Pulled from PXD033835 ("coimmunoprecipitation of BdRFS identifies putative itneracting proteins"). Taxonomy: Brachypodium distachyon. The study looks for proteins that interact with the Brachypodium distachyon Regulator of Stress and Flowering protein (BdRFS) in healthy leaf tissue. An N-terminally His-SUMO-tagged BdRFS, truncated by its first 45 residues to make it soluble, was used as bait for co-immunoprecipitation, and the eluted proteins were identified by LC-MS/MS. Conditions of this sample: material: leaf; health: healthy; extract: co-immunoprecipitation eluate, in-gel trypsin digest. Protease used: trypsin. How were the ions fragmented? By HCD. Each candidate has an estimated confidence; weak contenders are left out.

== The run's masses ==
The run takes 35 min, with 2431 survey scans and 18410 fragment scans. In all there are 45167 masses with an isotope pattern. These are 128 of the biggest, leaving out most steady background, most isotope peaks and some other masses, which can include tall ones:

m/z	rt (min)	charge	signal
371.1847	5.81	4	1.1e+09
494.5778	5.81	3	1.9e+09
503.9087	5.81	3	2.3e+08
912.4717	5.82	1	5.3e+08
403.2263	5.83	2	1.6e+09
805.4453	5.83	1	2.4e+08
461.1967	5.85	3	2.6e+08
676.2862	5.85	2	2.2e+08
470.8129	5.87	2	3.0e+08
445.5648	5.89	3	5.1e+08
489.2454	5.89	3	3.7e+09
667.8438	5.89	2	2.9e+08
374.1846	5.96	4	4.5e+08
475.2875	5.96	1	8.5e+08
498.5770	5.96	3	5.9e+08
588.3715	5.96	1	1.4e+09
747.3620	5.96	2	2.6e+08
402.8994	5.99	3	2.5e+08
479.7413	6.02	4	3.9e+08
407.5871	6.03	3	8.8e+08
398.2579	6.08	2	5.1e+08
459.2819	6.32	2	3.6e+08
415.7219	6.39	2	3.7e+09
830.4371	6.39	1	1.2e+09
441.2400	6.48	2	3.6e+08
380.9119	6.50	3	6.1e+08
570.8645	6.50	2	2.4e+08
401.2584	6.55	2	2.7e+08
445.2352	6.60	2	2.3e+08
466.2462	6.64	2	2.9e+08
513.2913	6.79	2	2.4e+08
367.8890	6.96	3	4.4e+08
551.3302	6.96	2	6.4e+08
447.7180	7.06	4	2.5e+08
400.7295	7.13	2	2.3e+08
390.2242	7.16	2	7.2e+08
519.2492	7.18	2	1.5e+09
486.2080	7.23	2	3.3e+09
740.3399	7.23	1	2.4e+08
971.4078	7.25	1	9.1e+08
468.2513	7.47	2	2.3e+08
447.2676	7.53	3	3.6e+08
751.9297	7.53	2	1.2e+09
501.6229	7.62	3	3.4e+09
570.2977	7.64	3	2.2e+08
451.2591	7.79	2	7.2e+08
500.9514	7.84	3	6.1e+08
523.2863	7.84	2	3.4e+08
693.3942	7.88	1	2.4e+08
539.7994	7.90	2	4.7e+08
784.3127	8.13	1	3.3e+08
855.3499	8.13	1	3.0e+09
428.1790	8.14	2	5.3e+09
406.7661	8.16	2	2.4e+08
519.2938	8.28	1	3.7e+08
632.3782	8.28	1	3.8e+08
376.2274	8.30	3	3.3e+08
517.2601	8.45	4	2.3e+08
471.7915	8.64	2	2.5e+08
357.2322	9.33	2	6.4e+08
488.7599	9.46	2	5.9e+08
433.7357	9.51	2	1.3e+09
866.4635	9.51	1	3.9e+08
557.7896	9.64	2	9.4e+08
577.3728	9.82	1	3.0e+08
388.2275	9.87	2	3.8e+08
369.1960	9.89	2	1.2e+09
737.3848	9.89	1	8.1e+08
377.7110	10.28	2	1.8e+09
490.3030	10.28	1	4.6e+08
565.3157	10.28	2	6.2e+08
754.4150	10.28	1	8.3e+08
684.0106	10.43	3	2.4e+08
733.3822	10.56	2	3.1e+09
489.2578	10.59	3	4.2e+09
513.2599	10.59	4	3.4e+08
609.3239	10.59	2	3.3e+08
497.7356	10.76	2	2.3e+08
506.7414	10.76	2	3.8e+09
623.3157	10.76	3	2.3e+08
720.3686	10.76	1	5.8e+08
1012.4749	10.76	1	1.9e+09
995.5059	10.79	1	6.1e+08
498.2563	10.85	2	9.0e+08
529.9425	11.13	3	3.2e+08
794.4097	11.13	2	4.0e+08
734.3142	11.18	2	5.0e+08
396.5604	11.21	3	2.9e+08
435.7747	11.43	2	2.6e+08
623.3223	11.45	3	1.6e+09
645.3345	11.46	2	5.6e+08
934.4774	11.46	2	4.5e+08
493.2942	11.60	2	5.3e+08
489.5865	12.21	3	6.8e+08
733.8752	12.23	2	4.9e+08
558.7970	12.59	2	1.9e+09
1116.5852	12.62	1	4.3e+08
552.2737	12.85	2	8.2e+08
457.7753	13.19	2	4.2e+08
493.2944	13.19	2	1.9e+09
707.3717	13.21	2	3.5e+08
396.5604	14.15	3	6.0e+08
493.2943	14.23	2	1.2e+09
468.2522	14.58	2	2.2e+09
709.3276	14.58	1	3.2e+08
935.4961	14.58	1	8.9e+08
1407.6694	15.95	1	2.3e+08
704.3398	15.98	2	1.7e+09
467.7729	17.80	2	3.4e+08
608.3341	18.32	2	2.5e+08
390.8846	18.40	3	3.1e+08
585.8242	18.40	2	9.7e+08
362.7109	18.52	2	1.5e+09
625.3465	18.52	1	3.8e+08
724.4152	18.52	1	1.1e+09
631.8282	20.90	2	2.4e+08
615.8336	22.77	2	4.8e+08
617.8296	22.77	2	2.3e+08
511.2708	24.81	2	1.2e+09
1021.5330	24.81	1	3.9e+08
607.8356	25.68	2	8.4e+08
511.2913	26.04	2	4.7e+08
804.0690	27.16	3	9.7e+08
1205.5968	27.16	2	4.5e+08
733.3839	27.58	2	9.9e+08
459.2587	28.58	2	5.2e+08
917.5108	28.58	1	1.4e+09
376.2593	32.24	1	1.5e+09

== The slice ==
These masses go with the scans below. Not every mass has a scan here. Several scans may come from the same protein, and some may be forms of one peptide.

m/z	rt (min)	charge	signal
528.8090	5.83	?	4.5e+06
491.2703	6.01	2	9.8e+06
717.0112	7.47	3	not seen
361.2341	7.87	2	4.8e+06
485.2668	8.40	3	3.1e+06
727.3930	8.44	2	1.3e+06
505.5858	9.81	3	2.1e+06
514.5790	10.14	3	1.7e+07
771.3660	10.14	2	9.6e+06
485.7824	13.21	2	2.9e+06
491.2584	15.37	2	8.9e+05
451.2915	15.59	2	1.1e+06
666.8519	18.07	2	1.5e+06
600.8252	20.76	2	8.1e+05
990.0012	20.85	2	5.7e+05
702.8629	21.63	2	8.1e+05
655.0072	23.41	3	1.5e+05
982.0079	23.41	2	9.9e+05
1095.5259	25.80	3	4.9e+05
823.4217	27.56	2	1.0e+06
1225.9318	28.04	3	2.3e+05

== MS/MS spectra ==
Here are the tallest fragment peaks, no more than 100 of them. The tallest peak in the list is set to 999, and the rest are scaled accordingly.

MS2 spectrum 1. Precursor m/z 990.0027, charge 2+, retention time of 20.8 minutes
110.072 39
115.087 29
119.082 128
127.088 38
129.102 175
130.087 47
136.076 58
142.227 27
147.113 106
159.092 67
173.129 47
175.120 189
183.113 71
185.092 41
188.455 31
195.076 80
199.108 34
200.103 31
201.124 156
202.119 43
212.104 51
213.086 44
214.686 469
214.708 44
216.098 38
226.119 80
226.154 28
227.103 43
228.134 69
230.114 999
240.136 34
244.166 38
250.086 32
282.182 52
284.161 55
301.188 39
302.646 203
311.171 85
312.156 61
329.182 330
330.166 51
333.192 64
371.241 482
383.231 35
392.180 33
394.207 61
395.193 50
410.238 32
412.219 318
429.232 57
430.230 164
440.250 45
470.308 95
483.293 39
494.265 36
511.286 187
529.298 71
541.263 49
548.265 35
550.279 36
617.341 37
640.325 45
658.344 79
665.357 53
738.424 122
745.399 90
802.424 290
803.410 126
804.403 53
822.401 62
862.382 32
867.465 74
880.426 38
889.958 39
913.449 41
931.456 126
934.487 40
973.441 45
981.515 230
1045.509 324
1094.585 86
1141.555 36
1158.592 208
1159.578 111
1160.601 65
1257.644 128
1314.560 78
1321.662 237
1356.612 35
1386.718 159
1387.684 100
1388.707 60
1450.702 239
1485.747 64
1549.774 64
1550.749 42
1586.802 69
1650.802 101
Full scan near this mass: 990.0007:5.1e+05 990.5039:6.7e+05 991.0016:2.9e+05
Likeliest peptide: TQVTVEYLNEGGAM(+15.99)VPVR, 99%
Peak assignments: 136.076 (imm(Y)), 173.129 (VT-CO internal), 175.120 (y1), 183.113 (VT-H2O internal), 201.124 (VT internal), 202.119 (a2), 212.104 (b2-H2O), 213.086 (b2-NH3), 228.134 (QV internal), 230.114 (b2), 301.188 (a3), 311.171 (b3-H2O), 312.156 (b3-NH3), 329.182 (b3), 330.166 (TVE internal), 371.241 (y3), 392.180 (VEY internal), 412.219 (b4-H2O), 429.232 (VTVE internal), 430.230 (b4), 470.308 (y4), 511.286 (b5-H2O), 529.298 (b5), 617.341 (y5), 640.325 (b6-H2O), 658.344 (b6), 738.424 (y8-CH4SO), 745.399 (y7), 802.424 (y8), 867.465 (y9-CH4SO), 913.449 (y9-H2O), 934.487 (b8), 981.515 (y10-CH4SO), 1045.509 (y10), 1158.592 (y11), 1321.662 (y12), 1450.702 (y13), 1549.774 (y14), 1650.802 (y15)

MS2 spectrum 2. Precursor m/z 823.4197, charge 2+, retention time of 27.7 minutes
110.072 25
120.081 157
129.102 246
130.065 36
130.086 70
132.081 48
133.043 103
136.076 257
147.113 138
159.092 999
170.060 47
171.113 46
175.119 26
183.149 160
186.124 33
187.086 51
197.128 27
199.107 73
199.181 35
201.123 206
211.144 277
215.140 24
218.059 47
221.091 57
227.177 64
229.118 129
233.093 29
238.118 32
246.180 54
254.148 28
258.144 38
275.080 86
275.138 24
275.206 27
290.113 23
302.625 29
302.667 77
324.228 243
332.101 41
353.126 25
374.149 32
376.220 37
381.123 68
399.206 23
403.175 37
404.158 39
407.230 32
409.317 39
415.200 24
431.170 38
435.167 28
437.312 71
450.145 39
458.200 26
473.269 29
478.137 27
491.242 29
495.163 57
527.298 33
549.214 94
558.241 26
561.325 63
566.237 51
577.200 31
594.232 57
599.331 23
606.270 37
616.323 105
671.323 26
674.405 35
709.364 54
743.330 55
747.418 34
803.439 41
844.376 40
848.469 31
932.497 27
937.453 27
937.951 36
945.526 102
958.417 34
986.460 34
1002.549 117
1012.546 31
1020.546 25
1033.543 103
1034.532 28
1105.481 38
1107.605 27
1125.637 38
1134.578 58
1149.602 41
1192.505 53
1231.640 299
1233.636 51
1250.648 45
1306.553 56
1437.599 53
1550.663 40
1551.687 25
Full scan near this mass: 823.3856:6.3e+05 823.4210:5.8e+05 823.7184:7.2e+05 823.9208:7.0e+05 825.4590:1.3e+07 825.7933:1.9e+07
Likeliest peptide: DIWPTTEEISEVVK, 99%
Peak assignments: 129.102 (y1-H2O), 130.086 (y1-NH3), 147.113 (y1), 159.092 (imm(W)), 201.123 (a2), 229.118 (b2), 246.180 (y2), 415.200 (b3), 558.241 (PTTEE internal), 561.325 (y5), 616.323 (y11^2), 671.323 (PTTEEI internal), 674.405 (y6), 709.364 (y12^2), 803.439 (y7), 932.497 (y8), 1033.543 (y9), 1134.578 (y10), 1231.640 (y11)
Likely interfering peptide: YGC(+57.02)NVPLLLMNSFNTHDDTQK (3+), giving 221.091 (b2), 376.220 (y3), 381.123 (b3), 491.242 (y4), 495.163 (b4), 594.232 (b5), 606.270 (y5), 743.330 (y6), 844.376 (y7), 958.417 (y8), 1437.599 (y12)

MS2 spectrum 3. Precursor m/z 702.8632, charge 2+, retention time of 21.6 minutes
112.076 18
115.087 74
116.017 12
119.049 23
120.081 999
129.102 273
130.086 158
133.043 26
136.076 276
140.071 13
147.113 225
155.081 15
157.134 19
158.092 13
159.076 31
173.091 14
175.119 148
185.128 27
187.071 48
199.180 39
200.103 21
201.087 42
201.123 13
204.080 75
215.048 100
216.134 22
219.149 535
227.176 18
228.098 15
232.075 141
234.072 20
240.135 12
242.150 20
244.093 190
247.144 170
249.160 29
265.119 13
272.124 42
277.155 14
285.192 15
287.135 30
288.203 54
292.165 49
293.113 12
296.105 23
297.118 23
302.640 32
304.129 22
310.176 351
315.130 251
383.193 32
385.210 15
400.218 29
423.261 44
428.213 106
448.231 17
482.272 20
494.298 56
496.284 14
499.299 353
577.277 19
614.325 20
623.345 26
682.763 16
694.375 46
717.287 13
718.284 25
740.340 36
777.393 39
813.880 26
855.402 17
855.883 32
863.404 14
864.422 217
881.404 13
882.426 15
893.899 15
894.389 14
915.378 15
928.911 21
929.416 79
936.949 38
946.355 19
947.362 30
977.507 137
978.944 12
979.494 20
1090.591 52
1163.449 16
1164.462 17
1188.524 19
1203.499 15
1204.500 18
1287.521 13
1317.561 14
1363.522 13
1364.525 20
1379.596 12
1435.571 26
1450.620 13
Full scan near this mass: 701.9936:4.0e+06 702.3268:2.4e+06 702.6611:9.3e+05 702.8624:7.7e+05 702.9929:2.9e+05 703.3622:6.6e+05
Likeliest peptide: DAGALISYDPNLR, 99%
Peak assignments: 136.076 (imm(Y)), 158.092 (y1-NH3), 159.076 (a2), 175.119 (y1), 187.071 (b2), 200.103 (AGA internal), 242.150 (GAL internal), 244.093 (b3), 287.135 (a4), 288.203 (y2), 297.118 (b4-H2O), 315.130 (b4), 400.218 (a5), 428.213 (b5), 482.272 (y4-NH3), 499.299 (y4), 614.325 (y5), 777.393 (y6), 864.422 (y7), 977.507 (y8), 1090.591 (y9)

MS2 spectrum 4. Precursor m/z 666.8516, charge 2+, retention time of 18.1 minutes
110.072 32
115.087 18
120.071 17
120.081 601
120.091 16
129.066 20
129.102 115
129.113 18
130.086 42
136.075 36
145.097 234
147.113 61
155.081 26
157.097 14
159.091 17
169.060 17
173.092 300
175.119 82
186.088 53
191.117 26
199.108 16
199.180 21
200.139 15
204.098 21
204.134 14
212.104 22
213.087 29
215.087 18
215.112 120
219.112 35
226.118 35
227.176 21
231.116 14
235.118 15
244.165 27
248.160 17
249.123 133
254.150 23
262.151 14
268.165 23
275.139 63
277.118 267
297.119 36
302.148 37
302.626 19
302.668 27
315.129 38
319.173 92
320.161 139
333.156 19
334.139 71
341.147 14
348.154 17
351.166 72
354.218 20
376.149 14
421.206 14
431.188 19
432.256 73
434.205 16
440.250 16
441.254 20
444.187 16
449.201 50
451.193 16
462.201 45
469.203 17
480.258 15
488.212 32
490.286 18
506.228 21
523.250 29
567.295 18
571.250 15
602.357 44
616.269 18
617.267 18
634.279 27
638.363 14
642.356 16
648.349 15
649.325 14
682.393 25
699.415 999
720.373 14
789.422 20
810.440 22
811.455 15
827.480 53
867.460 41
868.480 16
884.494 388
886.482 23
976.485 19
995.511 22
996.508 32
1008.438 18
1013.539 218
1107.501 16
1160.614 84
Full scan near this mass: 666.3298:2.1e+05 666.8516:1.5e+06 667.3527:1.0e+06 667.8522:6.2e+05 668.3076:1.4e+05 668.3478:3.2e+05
Likeliest peptide: TAFEGQPGLLGSR, 99%
Peak assignments: 120.081 (imm(F)), 129.113 (imm(R)), 145.097 (a2), 155.081 (b2-H2O), 173.092 (b2), 175.119 (y1), 186.088 (GQ internal), 191.117 (AF-CO internal), 199.180 (LL-CO internal), 219.112 (AF internal), 226.118 (QP internal), 227.176 (LL internal), 249.123 (FE-CO internal), 262.151 (y2), 268.165 (PGL internal), 277.118 (FE internal), 297.119 (EGQ-H2O internal), 302.148 (b3-H2O), 315.129 (EGQ internal), 319.173 (y3), 320.161 (b3), 334.139 (FEG internal), 348.154 (AFE internal), 421.206 (a4), 431.188 (b4-H2O), 432.256 (y4), 449.201 (b4), 462.201 (FEGQ internal), 488.212 (b5-H2O), 506.228 (b5), 602.357 (y6), 616.269 (b6-H2O), 634.279 (b6), 682.393 (y7-NH3), 699.415 (y7), 810.440 (y8-NH3), 827.480 (y8), 867.460 (y9-NH3), 884.494 (y9), 996.508 (b10-H2O), 1013.539 (y10), 1160.614 (y11)

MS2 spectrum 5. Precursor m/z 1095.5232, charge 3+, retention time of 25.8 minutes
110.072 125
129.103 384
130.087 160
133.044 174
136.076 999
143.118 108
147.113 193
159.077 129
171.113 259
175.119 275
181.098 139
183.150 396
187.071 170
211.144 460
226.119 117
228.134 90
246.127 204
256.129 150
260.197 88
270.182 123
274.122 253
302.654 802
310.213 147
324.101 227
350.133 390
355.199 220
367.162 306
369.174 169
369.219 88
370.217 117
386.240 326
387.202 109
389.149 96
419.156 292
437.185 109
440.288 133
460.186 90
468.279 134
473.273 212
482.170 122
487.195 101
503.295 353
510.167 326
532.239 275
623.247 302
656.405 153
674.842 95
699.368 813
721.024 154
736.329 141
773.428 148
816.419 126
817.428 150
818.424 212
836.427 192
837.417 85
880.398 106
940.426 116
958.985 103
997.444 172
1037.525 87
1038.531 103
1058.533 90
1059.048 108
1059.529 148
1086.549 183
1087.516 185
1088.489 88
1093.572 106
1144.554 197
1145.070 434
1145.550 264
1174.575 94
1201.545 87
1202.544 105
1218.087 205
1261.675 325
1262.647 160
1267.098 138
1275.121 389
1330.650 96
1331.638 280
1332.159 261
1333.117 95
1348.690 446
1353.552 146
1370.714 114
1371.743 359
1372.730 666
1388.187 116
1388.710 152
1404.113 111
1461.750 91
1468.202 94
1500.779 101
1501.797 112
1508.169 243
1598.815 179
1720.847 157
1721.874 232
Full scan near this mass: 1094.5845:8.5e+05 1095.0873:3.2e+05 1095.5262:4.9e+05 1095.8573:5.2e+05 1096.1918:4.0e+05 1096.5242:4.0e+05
Likeliest peptide: DAYC(+57.02)LLNFGDSITTDHISPAGSIHPESPAAK, 99%
Peak assignments: 110.072 (imm(H)), 129.103 (y1-H2O), 130.087 (y1-NH3), 133.044 (imm(C(cam))), 136.076 (imm(Y)), 147.113 (y1), 159.077 (a2), 187.071 (b2), 226.119 (PAG internal), 228.134 (y5-H2O^2), 256.129 (SPA internal), 350.133 (b3), 369.219 (y4-NH3), 386.240 (y4), 387.202 (C(+57.02)LL internal), 437.185 (YC(+57.02)L internal), 473.273 (y5), 482.170 (a4), 510.167 (b4), 623.247 (b5), 674.842 (y14^2), 699.368 (y7), 736.329 (b6), 818.424 (y8-H2O), 836.427 (y8), 997.444 (b8), 1058.533 (y21^2), 1087.516 (b20-H2O^2), 1093.572 (y11), 1144.554 (y23^2), 1218.087 (y24^2), 1261.675 (y13), 1275.121 (y25^2), 1330.650 (y14-H2O), 1331.638 (y26^2), 1333.117 (b25-H2O^2), 1348.690 (y14), 1388.187 (y27^2), 1461.750 (y15), 1468.202 (y28^2), 1598.815 (y16)

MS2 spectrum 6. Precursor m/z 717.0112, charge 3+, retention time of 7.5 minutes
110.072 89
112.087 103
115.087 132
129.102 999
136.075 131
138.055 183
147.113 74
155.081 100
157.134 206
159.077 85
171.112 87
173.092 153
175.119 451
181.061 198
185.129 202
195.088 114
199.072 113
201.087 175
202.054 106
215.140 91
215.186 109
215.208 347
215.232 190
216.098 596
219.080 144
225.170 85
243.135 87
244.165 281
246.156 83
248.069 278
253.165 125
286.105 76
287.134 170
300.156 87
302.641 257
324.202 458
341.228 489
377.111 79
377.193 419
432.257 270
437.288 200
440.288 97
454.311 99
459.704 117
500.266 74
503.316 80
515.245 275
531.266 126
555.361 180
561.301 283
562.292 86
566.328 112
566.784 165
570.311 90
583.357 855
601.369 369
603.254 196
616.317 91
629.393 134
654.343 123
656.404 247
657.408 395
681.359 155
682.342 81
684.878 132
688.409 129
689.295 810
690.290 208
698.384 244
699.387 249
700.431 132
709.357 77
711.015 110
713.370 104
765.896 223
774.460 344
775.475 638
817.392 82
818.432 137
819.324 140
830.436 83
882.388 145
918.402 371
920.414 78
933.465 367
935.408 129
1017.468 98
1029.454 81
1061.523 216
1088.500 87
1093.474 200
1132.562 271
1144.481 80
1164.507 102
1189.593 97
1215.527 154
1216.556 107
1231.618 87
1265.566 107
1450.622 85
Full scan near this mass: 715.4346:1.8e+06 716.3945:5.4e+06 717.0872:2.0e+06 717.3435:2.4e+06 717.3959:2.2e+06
Likeliest peptide: SC(+57.02)ENKAEVVAQDEKESGLR, 99%
Peak assignments: 112.087 (imm(R-NH3)), 175.119 (y1), 248.069 (b2), 300.156 (AEV internal), 377.111 (b3), 432.257 (y4), 459.704 (b8^2), 531.266 (y9^2), 561.301 (y5), 566.784 (y10^2), 616.317 (y11^2), 690.290 (b6), 711.015 (prec-H2O^3), 765.896 (y14^2), 818.432 (y7), 819.324 (b7), 918.402 (b8), 933.465 (y8), 1017.468 (b9), 1061.523 (y9), 1088.500 (b10), 1132.562 (y10), 1216.556 (b11), 1231.618 (y11)

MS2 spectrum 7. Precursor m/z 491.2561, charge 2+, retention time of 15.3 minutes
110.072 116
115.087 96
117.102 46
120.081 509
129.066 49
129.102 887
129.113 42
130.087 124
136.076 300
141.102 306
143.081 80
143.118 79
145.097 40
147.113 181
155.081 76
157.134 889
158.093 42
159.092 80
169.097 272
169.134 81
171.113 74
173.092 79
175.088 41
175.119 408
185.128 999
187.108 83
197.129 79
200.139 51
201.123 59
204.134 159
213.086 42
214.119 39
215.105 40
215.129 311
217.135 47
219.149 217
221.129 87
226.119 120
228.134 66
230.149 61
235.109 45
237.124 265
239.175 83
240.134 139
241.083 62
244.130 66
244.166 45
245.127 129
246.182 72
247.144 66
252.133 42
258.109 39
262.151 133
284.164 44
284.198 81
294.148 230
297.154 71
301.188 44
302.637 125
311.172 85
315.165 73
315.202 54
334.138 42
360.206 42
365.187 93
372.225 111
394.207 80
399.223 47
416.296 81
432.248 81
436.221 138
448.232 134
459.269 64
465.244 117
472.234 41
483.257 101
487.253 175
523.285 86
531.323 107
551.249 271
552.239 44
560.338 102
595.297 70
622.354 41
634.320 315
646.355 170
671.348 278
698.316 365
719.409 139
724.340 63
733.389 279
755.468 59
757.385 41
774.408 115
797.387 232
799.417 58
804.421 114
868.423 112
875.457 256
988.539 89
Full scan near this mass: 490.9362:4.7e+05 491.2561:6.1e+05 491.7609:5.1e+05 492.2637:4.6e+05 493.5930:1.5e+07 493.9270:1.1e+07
Likeliest peptide: LAVFDAAM(+15.99)K, 99%
Peak assignments: 120.081 (imm(F)), 129.102 (y1-H2O), 130.087 (y1-NH3), 147.113 (y1), 157.134 (a2), 185.128 (b2), 230.149 (y2-CH4SO), 258.109 (DAA internal), 284.198 (b3), 294.148 (y2), 301.188 (y3-CH4SO), 334.138 (FDA internal), 365.187 (y3), 372.225 (y4-CH4SO), 436.221 (y4), 487.253 (y5-CH4SO), 551.249 (y5), 634.320 (y6-CH4SO), 698.316 (y6), 733.389 (y7-CH4SO), 797.387 (y7), 804.421 (y8-CH4SO), 868.423 (y8)

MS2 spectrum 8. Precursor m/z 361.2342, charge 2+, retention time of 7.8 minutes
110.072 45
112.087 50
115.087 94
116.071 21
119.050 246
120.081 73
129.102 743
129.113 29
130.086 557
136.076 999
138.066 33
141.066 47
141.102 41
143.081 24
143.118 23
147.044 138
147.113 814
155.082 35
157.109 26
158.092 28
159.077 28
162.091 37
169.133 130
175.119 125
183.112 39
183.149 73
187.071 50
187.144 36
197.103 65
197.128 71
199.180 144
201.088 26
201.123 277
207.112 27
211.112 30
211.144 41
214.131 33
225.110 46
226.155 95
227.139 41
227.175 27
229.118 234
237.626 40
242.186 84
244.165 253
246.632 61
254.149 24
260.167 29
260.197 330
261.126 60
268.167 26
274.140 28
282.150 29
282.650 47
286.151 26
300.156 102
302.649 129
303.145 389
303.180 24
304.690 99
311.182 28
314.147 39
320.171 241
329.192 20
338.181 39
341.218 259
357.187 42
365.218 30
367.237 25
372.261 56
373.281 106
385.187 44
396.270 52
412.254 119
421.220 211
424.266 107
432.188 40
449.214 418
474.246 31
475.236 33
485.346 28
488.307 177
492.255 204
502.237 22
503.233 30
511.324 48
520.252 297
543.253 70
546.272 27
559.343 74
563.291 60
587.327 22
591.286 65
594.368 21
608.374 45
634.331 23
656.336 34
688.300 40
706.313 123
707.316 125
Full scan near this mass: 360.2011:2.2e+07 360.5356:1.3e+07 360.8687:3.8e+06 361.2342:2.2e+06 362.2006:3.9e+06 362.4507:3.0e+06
Likeliest peptide: LPVAPPK, 95%
Peak assignments: 129.102 (y1-H2O), 130.086 (y1-NH3), 147.113 (y1), 183.149 (a2), 211.144 (b2), 226.155 (y2-H2O), 227.139 (y2-NH3), 244.165 (y2), 268.167 (PVA internal), 304.690 (y6^2), 341.218 (y3), 365.218 (PVAP internal), 412.254 (y4), 511.324 (y5), 608.374 (y6)

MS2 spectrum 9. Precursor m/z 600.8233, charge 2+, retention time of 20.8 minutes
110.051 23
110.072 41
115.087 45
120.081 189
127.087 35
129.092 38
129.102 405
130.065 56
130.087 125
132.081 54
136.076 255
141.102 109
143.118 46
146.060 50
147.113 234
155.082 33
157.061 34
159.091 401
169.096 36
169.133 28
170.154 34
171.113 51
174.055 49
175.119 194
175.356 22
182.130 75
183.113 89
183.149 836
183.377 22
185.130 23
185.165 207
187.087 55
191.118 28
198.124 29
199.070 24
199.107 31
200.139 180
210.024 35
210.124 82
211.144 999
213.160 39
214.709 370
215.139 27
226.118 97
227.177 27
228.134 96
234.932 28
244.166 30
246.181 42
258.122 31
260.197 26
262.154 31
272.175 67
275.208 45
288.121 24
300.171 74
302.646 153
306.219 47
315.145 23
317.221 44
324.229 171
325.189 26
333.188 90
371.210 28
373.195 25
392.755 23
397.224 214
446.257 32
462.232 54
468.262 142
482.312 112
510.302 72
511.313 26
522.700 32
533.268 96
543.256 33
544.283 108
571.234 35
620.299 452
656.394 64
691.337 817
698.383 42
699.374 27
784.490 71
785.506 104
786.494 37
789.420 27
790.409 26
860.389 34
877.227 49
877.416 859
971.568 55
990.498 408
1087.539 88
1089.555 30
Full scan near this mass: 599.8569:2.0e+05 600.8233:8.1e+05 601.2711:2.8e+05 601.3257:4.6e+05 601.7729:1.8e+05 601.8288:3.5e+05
Likeliest peptide: LPLWASAESAR, 99%
Peak assignments: 159.091 (imm(W)), 175.119 (y1), 183.149 (a2), 211.144 (b2), 258.122 (WA internal), 272.175 (LW-CO internal), 288.121 (SAE internal), 300.171 (LW internal), 306.219 (b3-H2O), 324.229 (b3), 333.188 (y3), 371.210 (LWA internal), 397.224 (PLW internal), 462.232 (y4), 468.262 (PLWA internal), 482.312 (a4), 510.302 (b4), 533.268 (y5), 544.283 (y10^2), 620.299 (y6), 691.337 (y7), 860.389 (y8-NH3), 877.416 (y8), 990.498 (y9)

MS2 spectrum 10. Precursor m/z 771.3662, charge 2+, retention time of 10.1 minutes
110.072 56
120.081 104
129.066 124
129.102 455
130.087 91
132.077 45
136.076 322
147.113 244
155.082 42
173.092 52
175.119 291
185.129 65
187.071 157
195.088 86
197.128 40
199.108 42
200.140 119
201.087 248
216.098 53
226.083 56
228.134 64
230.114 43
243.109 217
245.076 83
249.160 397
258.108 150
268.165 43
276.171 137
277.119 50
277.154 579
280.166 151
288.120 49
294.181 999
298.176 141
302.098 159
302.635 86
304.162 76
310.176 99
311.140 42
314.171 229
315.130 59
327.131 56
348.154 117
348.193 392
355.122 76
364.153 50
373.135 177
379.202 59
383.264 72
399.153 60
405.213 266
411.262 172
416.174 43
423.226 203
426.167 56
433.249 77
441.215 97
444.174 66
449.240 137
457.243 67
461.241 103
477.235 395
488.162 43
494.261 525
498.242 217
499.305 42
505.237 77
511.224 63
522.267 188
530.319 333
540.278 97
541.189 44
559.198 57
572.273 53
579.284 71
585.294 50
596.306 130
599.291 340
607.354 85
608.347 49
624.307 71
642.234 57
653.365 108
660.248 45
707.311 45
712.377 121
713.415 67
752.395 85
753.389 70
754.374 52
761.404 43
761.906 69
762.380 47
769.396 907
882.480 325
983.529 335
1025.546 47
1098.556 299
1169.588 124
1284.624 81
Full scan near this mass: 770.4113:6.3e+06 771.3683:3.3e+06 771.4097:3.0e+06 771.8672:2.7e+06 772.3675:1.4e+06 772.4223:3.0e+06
Likeliest peptide: AGEDADTLGLTGHER, 99%
Peak assignments: 110.072 (imm(H)), 129.066 (b2), 175.119 (y1), 230.114 (a3), 258.108 (b3), 288.120 (ADT internal), 302.098 (GED internal), 304.162 (y2), 355.122 (b4-H2O), 373.135 (b4), 426.167 (b5-H2O), 444.174 (b5), 498.242 (y4), 541.189 (b6-H2O), 559.198 (b6), 585.294 (y11^2), 599.291 (y5), 642.234 (b7-H2O), 660.248 (b7), 712.377 (y6), 769.396 (y7), 882.480 (y8), 983.529 (y9), 1098.556 (y10), 1169.588 (y11), 1284.624 (y12)

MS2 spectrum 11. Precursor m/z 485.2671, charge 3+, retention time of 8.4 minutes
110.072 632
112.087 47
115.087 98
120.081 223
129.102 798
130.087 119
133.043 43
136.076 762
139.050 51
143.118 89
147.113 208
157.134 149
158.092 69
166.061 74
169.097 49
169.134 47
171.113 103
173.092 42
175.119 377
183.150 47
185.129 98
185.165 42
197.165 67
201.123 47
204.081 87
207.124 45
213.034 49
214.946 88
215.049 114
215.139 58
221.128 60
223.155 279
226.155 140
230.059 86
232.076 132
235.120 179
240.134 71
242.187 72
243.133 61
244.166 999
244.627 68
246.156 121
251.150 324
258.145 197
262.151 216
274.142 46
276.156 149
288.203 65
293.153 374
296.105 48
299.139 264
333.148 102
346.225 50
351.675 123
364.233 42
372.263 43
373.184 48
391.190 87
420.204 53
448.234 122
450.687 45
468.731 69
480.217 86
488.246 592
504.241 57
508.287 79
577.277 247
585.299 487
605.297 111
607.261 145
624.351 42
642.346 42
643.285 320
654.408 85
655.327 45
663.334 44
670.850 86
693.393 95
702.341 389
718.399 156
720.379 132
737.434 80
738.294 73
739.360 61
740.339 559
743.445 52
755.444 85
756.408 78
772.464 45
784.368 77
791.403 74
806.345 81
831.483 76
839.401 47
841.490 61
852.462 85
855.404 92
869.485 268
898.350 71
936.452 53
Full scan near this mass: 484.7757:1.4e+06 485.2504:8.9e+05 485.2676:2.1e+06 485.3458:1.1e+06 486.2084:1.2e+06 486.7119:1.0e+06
Likeliest peptide: LGVRVETNPPESR, 99%
Peak assignments: 112.087 (imm(R-NH3)), 143.118 (a2), 158.092 (y1-NH3), 171.113 (b2), 175.119 (y1), 242.187 (a3), 244.627 (y4^2), 262.151 (y2), 293.153 (y5^2), 373.184 (y3-H2O), 391.190 (y3), 488.246 (y4), 585.299 (y5), 670.850 (y12^2), 737.434 (b7-H2O), 755.444 (b7), 841.490 (a8), 852.462 (b8-NH3), 869.485 (b8)

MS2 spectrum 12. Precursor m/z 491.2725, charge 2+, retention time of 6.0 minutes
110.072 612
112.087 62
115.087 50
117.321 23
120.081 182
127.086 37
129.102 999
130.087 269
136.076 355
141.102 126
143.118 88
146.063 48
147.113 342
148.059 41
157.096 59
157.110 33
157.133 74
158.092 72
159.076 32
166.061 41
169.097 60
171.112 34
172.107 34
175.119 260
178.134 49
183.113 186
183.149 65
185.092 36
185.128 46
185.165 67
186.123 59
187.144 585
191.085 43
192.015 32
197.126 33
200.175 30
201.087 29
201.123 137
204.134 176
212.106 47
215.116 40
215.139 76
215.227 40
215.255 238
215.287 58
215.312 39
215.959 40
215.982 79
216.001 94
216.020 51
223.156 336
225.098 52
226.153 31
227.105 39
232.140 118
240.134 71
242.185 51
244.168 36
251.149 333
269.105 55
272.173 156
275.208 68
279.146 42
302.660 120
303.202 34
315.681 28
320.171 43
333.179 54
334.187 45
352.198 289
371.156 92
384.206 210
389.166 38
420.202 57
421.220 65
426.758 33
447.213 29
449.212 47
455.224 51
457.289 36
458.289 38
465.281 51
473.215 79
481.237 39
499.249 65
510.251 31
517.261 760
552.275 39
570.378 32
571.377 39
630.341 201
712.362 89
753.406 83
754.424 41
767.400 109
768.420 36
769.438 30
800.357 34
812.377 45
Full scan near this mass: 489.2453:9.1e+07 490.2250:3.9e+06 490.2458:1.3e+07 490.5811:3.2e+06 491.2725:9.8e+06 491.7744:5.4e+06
Likeliest peptide: TIHIPSGEK, 95%
Peak assignments: 110.072 (imm(H)), 129.102 (y1-H2O), 130.087 (y1-NH3), 147.113 (y1), 187.144 (a2), 197.126 (b2-H2O), 215.139 (b2), 333.179 (y3), 334.187 (b3-H2O), 352.198 (b3), 371.156 (PSGE internal), 384.206 (y7^2), 465.281 (b4), 499.249 (y5-H2O), 517.261 (y5), 630.341 (y6), 767.400 (y7)

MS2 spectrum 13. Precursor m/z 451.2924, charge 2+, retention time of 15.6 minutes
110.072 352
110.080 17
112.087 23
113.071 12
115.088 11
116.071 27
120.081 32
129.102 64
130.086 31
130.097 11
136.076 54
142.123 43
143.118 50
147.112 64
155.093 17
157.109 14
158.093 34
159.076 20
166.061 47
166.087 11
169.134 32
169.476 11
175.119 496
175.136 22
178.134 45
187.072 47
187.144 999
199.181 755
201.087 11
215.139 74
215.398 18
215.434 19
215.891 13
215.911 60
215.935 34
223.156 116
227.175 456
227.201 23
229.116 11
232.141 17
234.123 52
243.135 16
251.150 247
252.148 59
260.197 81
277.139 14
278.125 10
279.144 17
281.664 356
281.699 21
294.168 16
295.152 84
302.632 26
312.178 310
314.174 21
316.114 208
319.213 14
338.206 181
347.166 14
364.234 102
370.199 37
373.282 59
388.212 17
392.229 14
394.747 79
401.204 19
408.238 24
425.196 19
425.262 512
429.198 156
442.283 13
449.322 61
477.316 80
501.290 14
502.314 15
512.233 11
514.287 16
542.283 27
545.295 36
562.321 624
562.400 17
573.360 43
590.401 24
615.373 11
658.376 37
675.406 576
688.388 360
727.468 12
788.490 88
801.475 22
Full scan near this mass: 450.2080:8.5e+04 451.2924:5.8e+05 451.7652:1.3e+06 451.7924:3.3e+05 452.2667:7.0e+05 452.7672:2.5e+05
Likeliest peptide: unknown
Some peaks fit a peptide that may have been co-isolated: TIDAELIK (2+), giving 147.112 (y1), 215.139 (b2), 260.197 (y2), 373.282 (y3), 401.204 (b4), 573.360 (y5), 688.388 (y6), 801.475 (y7)

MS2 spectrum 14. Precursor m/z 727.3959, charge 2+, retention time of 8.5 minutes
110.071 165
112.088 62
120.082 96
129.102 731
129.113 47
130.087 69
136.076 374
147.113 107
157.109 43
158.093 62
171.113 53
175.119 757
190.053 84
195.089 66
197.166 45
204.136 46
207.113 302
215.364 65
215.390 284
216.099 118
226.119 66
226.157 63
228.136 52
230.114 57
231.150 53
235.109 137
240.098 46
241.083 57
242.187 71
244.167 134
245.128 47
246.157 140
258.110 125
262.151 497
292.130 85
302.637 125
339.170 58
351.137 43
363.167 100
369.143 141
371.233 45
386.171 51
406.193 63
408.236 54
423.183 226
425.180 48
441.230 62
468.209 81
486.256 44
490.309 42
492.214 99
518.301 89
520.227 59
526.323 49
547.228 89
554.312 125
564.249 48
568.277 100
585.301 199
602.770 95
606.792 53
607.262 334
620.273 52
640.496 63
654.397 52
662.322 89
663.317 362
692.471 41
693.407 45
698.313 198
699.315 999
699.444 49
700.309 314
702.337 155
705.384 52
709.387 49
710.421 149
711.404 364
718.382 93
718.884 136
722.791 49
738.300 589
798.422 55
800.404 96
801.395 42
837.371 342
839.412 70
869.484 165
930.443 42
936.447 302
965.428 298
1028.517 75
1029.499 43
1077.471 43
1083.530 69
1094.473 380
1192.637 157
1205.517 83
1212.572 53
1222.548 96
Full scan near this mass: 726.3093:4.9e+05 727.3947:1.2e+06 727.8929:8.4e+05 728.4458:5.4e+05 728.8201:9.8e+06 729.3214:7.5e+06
The same neutral mass as scan 11, at another charge and at about the same time. The peaks in common include that scan's b2, b8, y1, y2 and y5.
Likeliest peptide: LGVRVETNPPESR, 99%
Peak assignments: 112.088 (imm(R-NH3)), 129.113 (imm(R)), 157.109 (y1-H2O), 158.093 (y1-NH3), 171.113 (b2), 175.119 (y1), 242.187 (a3), 245.128 (y2-NH3), 262.151 (y2), 568.277 (y5-NH3), 585.301 (y5), 654.397 (b6), 718.382 (prec-H2O^2), 718.884 (prec-NH3^2), 800.404 (y7), 869.484 (b8), 1028.517 (y9), 1192.637 (b11)

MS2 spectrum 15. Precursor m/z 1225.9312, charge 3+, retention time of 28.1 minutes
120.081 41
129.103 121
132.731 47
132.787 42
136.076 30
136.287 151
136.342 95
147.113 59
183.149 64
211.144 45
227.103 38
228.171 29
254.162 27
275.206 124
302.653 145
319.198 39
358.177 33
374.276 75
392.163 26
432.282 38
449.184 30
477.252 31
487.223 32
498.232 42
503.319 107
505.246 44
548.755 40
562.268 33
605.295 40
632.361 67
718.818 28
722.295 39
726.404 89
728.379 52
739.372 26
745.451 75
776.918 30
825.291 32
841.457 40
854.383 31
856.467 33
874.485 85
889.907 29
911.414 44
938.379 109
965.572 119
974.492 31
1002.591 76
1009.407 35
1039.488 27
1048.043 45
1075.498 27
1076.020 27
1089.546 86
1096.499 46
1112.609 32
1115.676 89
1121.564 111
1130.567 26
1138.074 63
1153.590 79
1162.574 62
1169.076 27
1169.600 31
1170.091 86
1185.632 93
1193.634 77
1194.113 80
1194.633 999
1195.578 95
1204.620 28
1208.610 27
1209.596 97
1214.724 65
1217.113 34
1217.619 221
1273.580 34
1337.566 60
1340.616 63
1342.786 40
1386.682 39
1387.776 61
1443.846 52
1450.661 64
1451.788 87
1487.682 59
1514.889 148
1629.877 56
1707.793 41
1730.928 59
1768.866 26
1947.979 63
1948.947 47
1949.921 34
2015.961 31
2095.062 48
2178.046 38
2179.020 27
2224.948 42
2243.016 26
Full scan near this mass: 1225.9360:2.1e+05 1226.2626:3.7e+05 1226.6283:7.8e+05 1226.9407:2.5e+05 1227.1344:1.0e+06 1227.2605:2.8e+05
Likeliest peptide: RPEDIGAGDQGIMFGYATDETPELM(+15.99)PLSHVLATK, 99%
Peak assignments: 120.081 (imm(F)), 129.103 (y1-H2O), 136.076 (imm(Y)), 147.113 (y1), 254.162 (b2), 319.198 (y3), 432.282 (y4), 498.232 (b4), 548.755 (b11^2), 605.295 (b12^2), 726.404 (y13^2), 739.372 (b7), 776.918 (y14^2), 841.457 (y15^2), 854.383 (b16^2), 889.907 (b17^2), 911.414 (b9), 965.572 (y9), 1039.488 (b10), 1096.499 (b11), 1112.609 (y10), 1209.596 (b12), 1273.580 (b24-H2O^2), 1340.616 (b13), 1451.788 (y13), 1487.682 (b14), 1707.793 (b16), 2224.948 (b21)
Likely interfering peptide: LPM(+15.99)FGC(+57.02)TDATQVLKELEEVKK (2+), giving 211.144 (b2), 275.206 (y2), 358.177 (b3), 374.276 (y3), 503.319 (y4), 505.246 (b4), 562.268 (b5), 632.361 (y5), 722.295 (b6), 874.485 (y7), 938.379 (b8), 1009.407 (b9), 1342.786 (y11), 1443.846 (y12), 1450.661 (b13), 1949.921 (b17), 2095.062 (y18), 2178.046 (b19)

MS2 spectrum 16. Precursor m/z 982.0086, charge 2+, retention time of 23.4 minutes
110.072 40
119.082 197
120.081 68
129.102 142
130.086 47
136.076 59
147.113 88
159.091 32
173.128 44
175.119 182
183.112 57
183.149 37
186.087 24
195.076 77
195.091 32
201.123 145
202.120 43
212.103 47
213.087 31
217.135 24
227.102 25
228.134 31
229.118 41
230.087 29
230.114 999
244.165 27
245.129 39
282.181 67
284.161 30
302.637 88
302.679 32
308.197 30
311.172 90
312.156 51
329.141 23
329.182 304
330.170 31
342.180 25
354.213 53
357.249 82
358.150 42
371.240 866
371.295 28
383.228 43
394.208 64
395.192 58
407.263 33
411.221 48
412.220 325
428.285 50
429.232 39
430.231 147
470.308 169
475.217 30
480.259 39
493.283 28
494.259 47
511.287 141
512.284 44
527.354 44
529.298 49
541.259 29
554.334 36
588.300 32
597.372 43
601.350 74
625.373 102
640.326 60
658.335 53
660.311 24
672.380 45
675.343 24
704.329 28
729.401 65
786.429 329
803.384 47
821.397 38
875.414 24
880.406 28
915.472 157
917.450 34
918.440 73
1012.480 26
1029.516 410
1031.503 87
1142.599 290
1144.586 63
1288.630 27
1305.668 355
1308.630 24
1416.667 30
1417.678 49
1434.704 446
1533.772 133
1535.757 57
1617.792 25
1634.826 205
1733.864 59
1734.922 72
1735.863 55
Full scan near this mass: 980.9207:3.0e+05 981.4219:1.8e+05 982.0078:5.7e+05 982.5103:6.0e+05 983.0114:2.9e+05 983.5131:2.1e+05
Relative to scan 1, the neutral mass is about 15.99 Da lighter. Recurring here: that scan's b2, b3, b4, b5, b6, y1, y3 and y4. Shifted by that mass: scan 1's y5 to 601.350, y7 to 729.401, y8 to 786.429, y10 to 1029.516, y11 to 1142.599.
Likeliest peptide: TQVTVEYLNEGGAMVPVR, 99%
Peak assignments: 136.076 (imm(Y)), 173.128 (VT-CO internal), 175.119 (y1), 183.112 (VT-H2O internal), 186.087 (GGA internal), 201.123 (VT internal), 202.120 (a2), 212.103 (b2-H2O), 213.087 (b2-NH3), 228.134 (QV internal), 229.118 (VE internal), 230.114 (b2), 311.172 (b3-H2O), 312.156 (b3-NH3), 329.182 (b3), 354.213 (y3-NH3), 371.240 (y3), 412.220 (b4-H2O), 429.232 (VTVE internal), 430.231 (b4), 470.308 (y4), 511.287 (b5-H2O), 529.298 (b5), 601.350 (y5), 640.326 (b6-H2O), 658.335 (b6), 672.380 (y6), 729.401 (y7), 786.429 (y8), 821.397 (b7), 915.472 (y9), 1012.480 (y10-NH3), 1029.516 (y10), 1031.503 (b9-NH3), 1142.599 (y11), 1288.630 (y12-NH3), 1305.668 (y12), 1417.678 (y13-NH3), 1434.704 (y13), 1533.772 (y14), 1617.792 (y15-NH3), 1634.826 (y15)

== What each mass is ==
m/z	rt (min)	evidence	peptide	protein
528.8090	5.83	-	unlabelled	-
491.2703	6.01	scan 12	TIHIPSGEK	Aconitate hydratase (I1HA00)
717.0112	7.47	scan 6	SC(+57.02)ENKAEVVAQDEKESGLR	3-dehydroquinate synthase, chloroplastic (I1ISA6)
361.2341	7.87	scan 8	LPVAPPK	3-dehydroquinate synthase, chloroplastic (I1ISA6)
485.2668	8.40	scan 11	LGVRVETNPPESR	(S)-ureidoglycine aminohydrolase cupin domain-containing protein (I1IY41)
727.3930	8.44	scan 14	LGVRVETNPPESR	(S)-ureidoglycine aminohydrolase cupin domain-containing protein (I1IY41)
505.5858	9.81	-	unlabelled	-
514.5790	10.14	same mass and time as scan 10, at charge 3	AGEDADTLGLTGHER	Aconitate hydratase (I1HA00)
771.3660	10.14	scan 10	AGEDADTLGLTGHER	Aconitate hydratase (I1HA00)
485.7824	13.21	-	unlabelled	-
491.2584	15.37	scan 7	LAVFDAAM(+15.99)K	Aconitate hydratase (I1HA00)
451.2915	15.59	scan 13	unlabelled	-
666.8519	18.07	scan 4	TAFEGQPGLLGSR	RRM domain-containing protein (I1H3N2)
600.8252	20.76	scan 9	LPLWASAESAR	fructokinase (I1GZH8)
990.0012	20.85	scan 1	TQVTVEYLNEGGAM(+15.99)VPVR	S-adenosylmethionine synthase (I1HF18)
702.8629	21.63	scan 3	DAGALISYDPNLR	fructokinase (I1GZH8)
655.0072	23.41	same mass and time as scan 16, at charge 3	TQVTVEYLNEGGAMVPVR	S-adenosylmethionine synthase (I1HF18)
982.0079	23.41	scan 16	TQVTVEYLNEGGAMVPVR	S-adenosylmethionine synthase (I1HF18)
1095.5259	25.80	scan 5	DAYC(+57.02)LLNFGDSITTDHISPAGSIHPESPAAK	Aconitate hydratase (I1HA00)
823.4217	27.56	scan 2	DIWPTTEEISEVVK	Aconitate hydratase (I1HA00)
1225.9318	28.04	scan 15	RPEDIGAGDQGIMFGYATDETPELM(+15.99)PLSHVLATK	S-adenosylmethionine synthase (I1HF18)

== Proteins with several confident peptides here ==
- Scans 1, 15 and 16: 2 peptides of S-adenosylmethionine synthase (LOC100843457, I1HF18). These scans cover residues 116-149 and 172-189 of its 394 residues.
- Scans 2, 5, 7, 10 and 12: 5 peptides of Aconitate hydratase (LOC100842898, I1HA00). These scans cover residues 687-700, 763-793, 841-858 and 920-934 of its 994 residues.
- Scans 3 and 9: 2 peptides of fructokinase (LOC100831015, I1GZH8). These scans cover residues 217-240 of its 383 residues.
- Scans 6 and 8: 2 peptides of 3-dehydroquinate synthase, chloroplastic (LOC100834750, I1ISA6). These scans cover residues 299-317 and 379-385 of its 440 residues.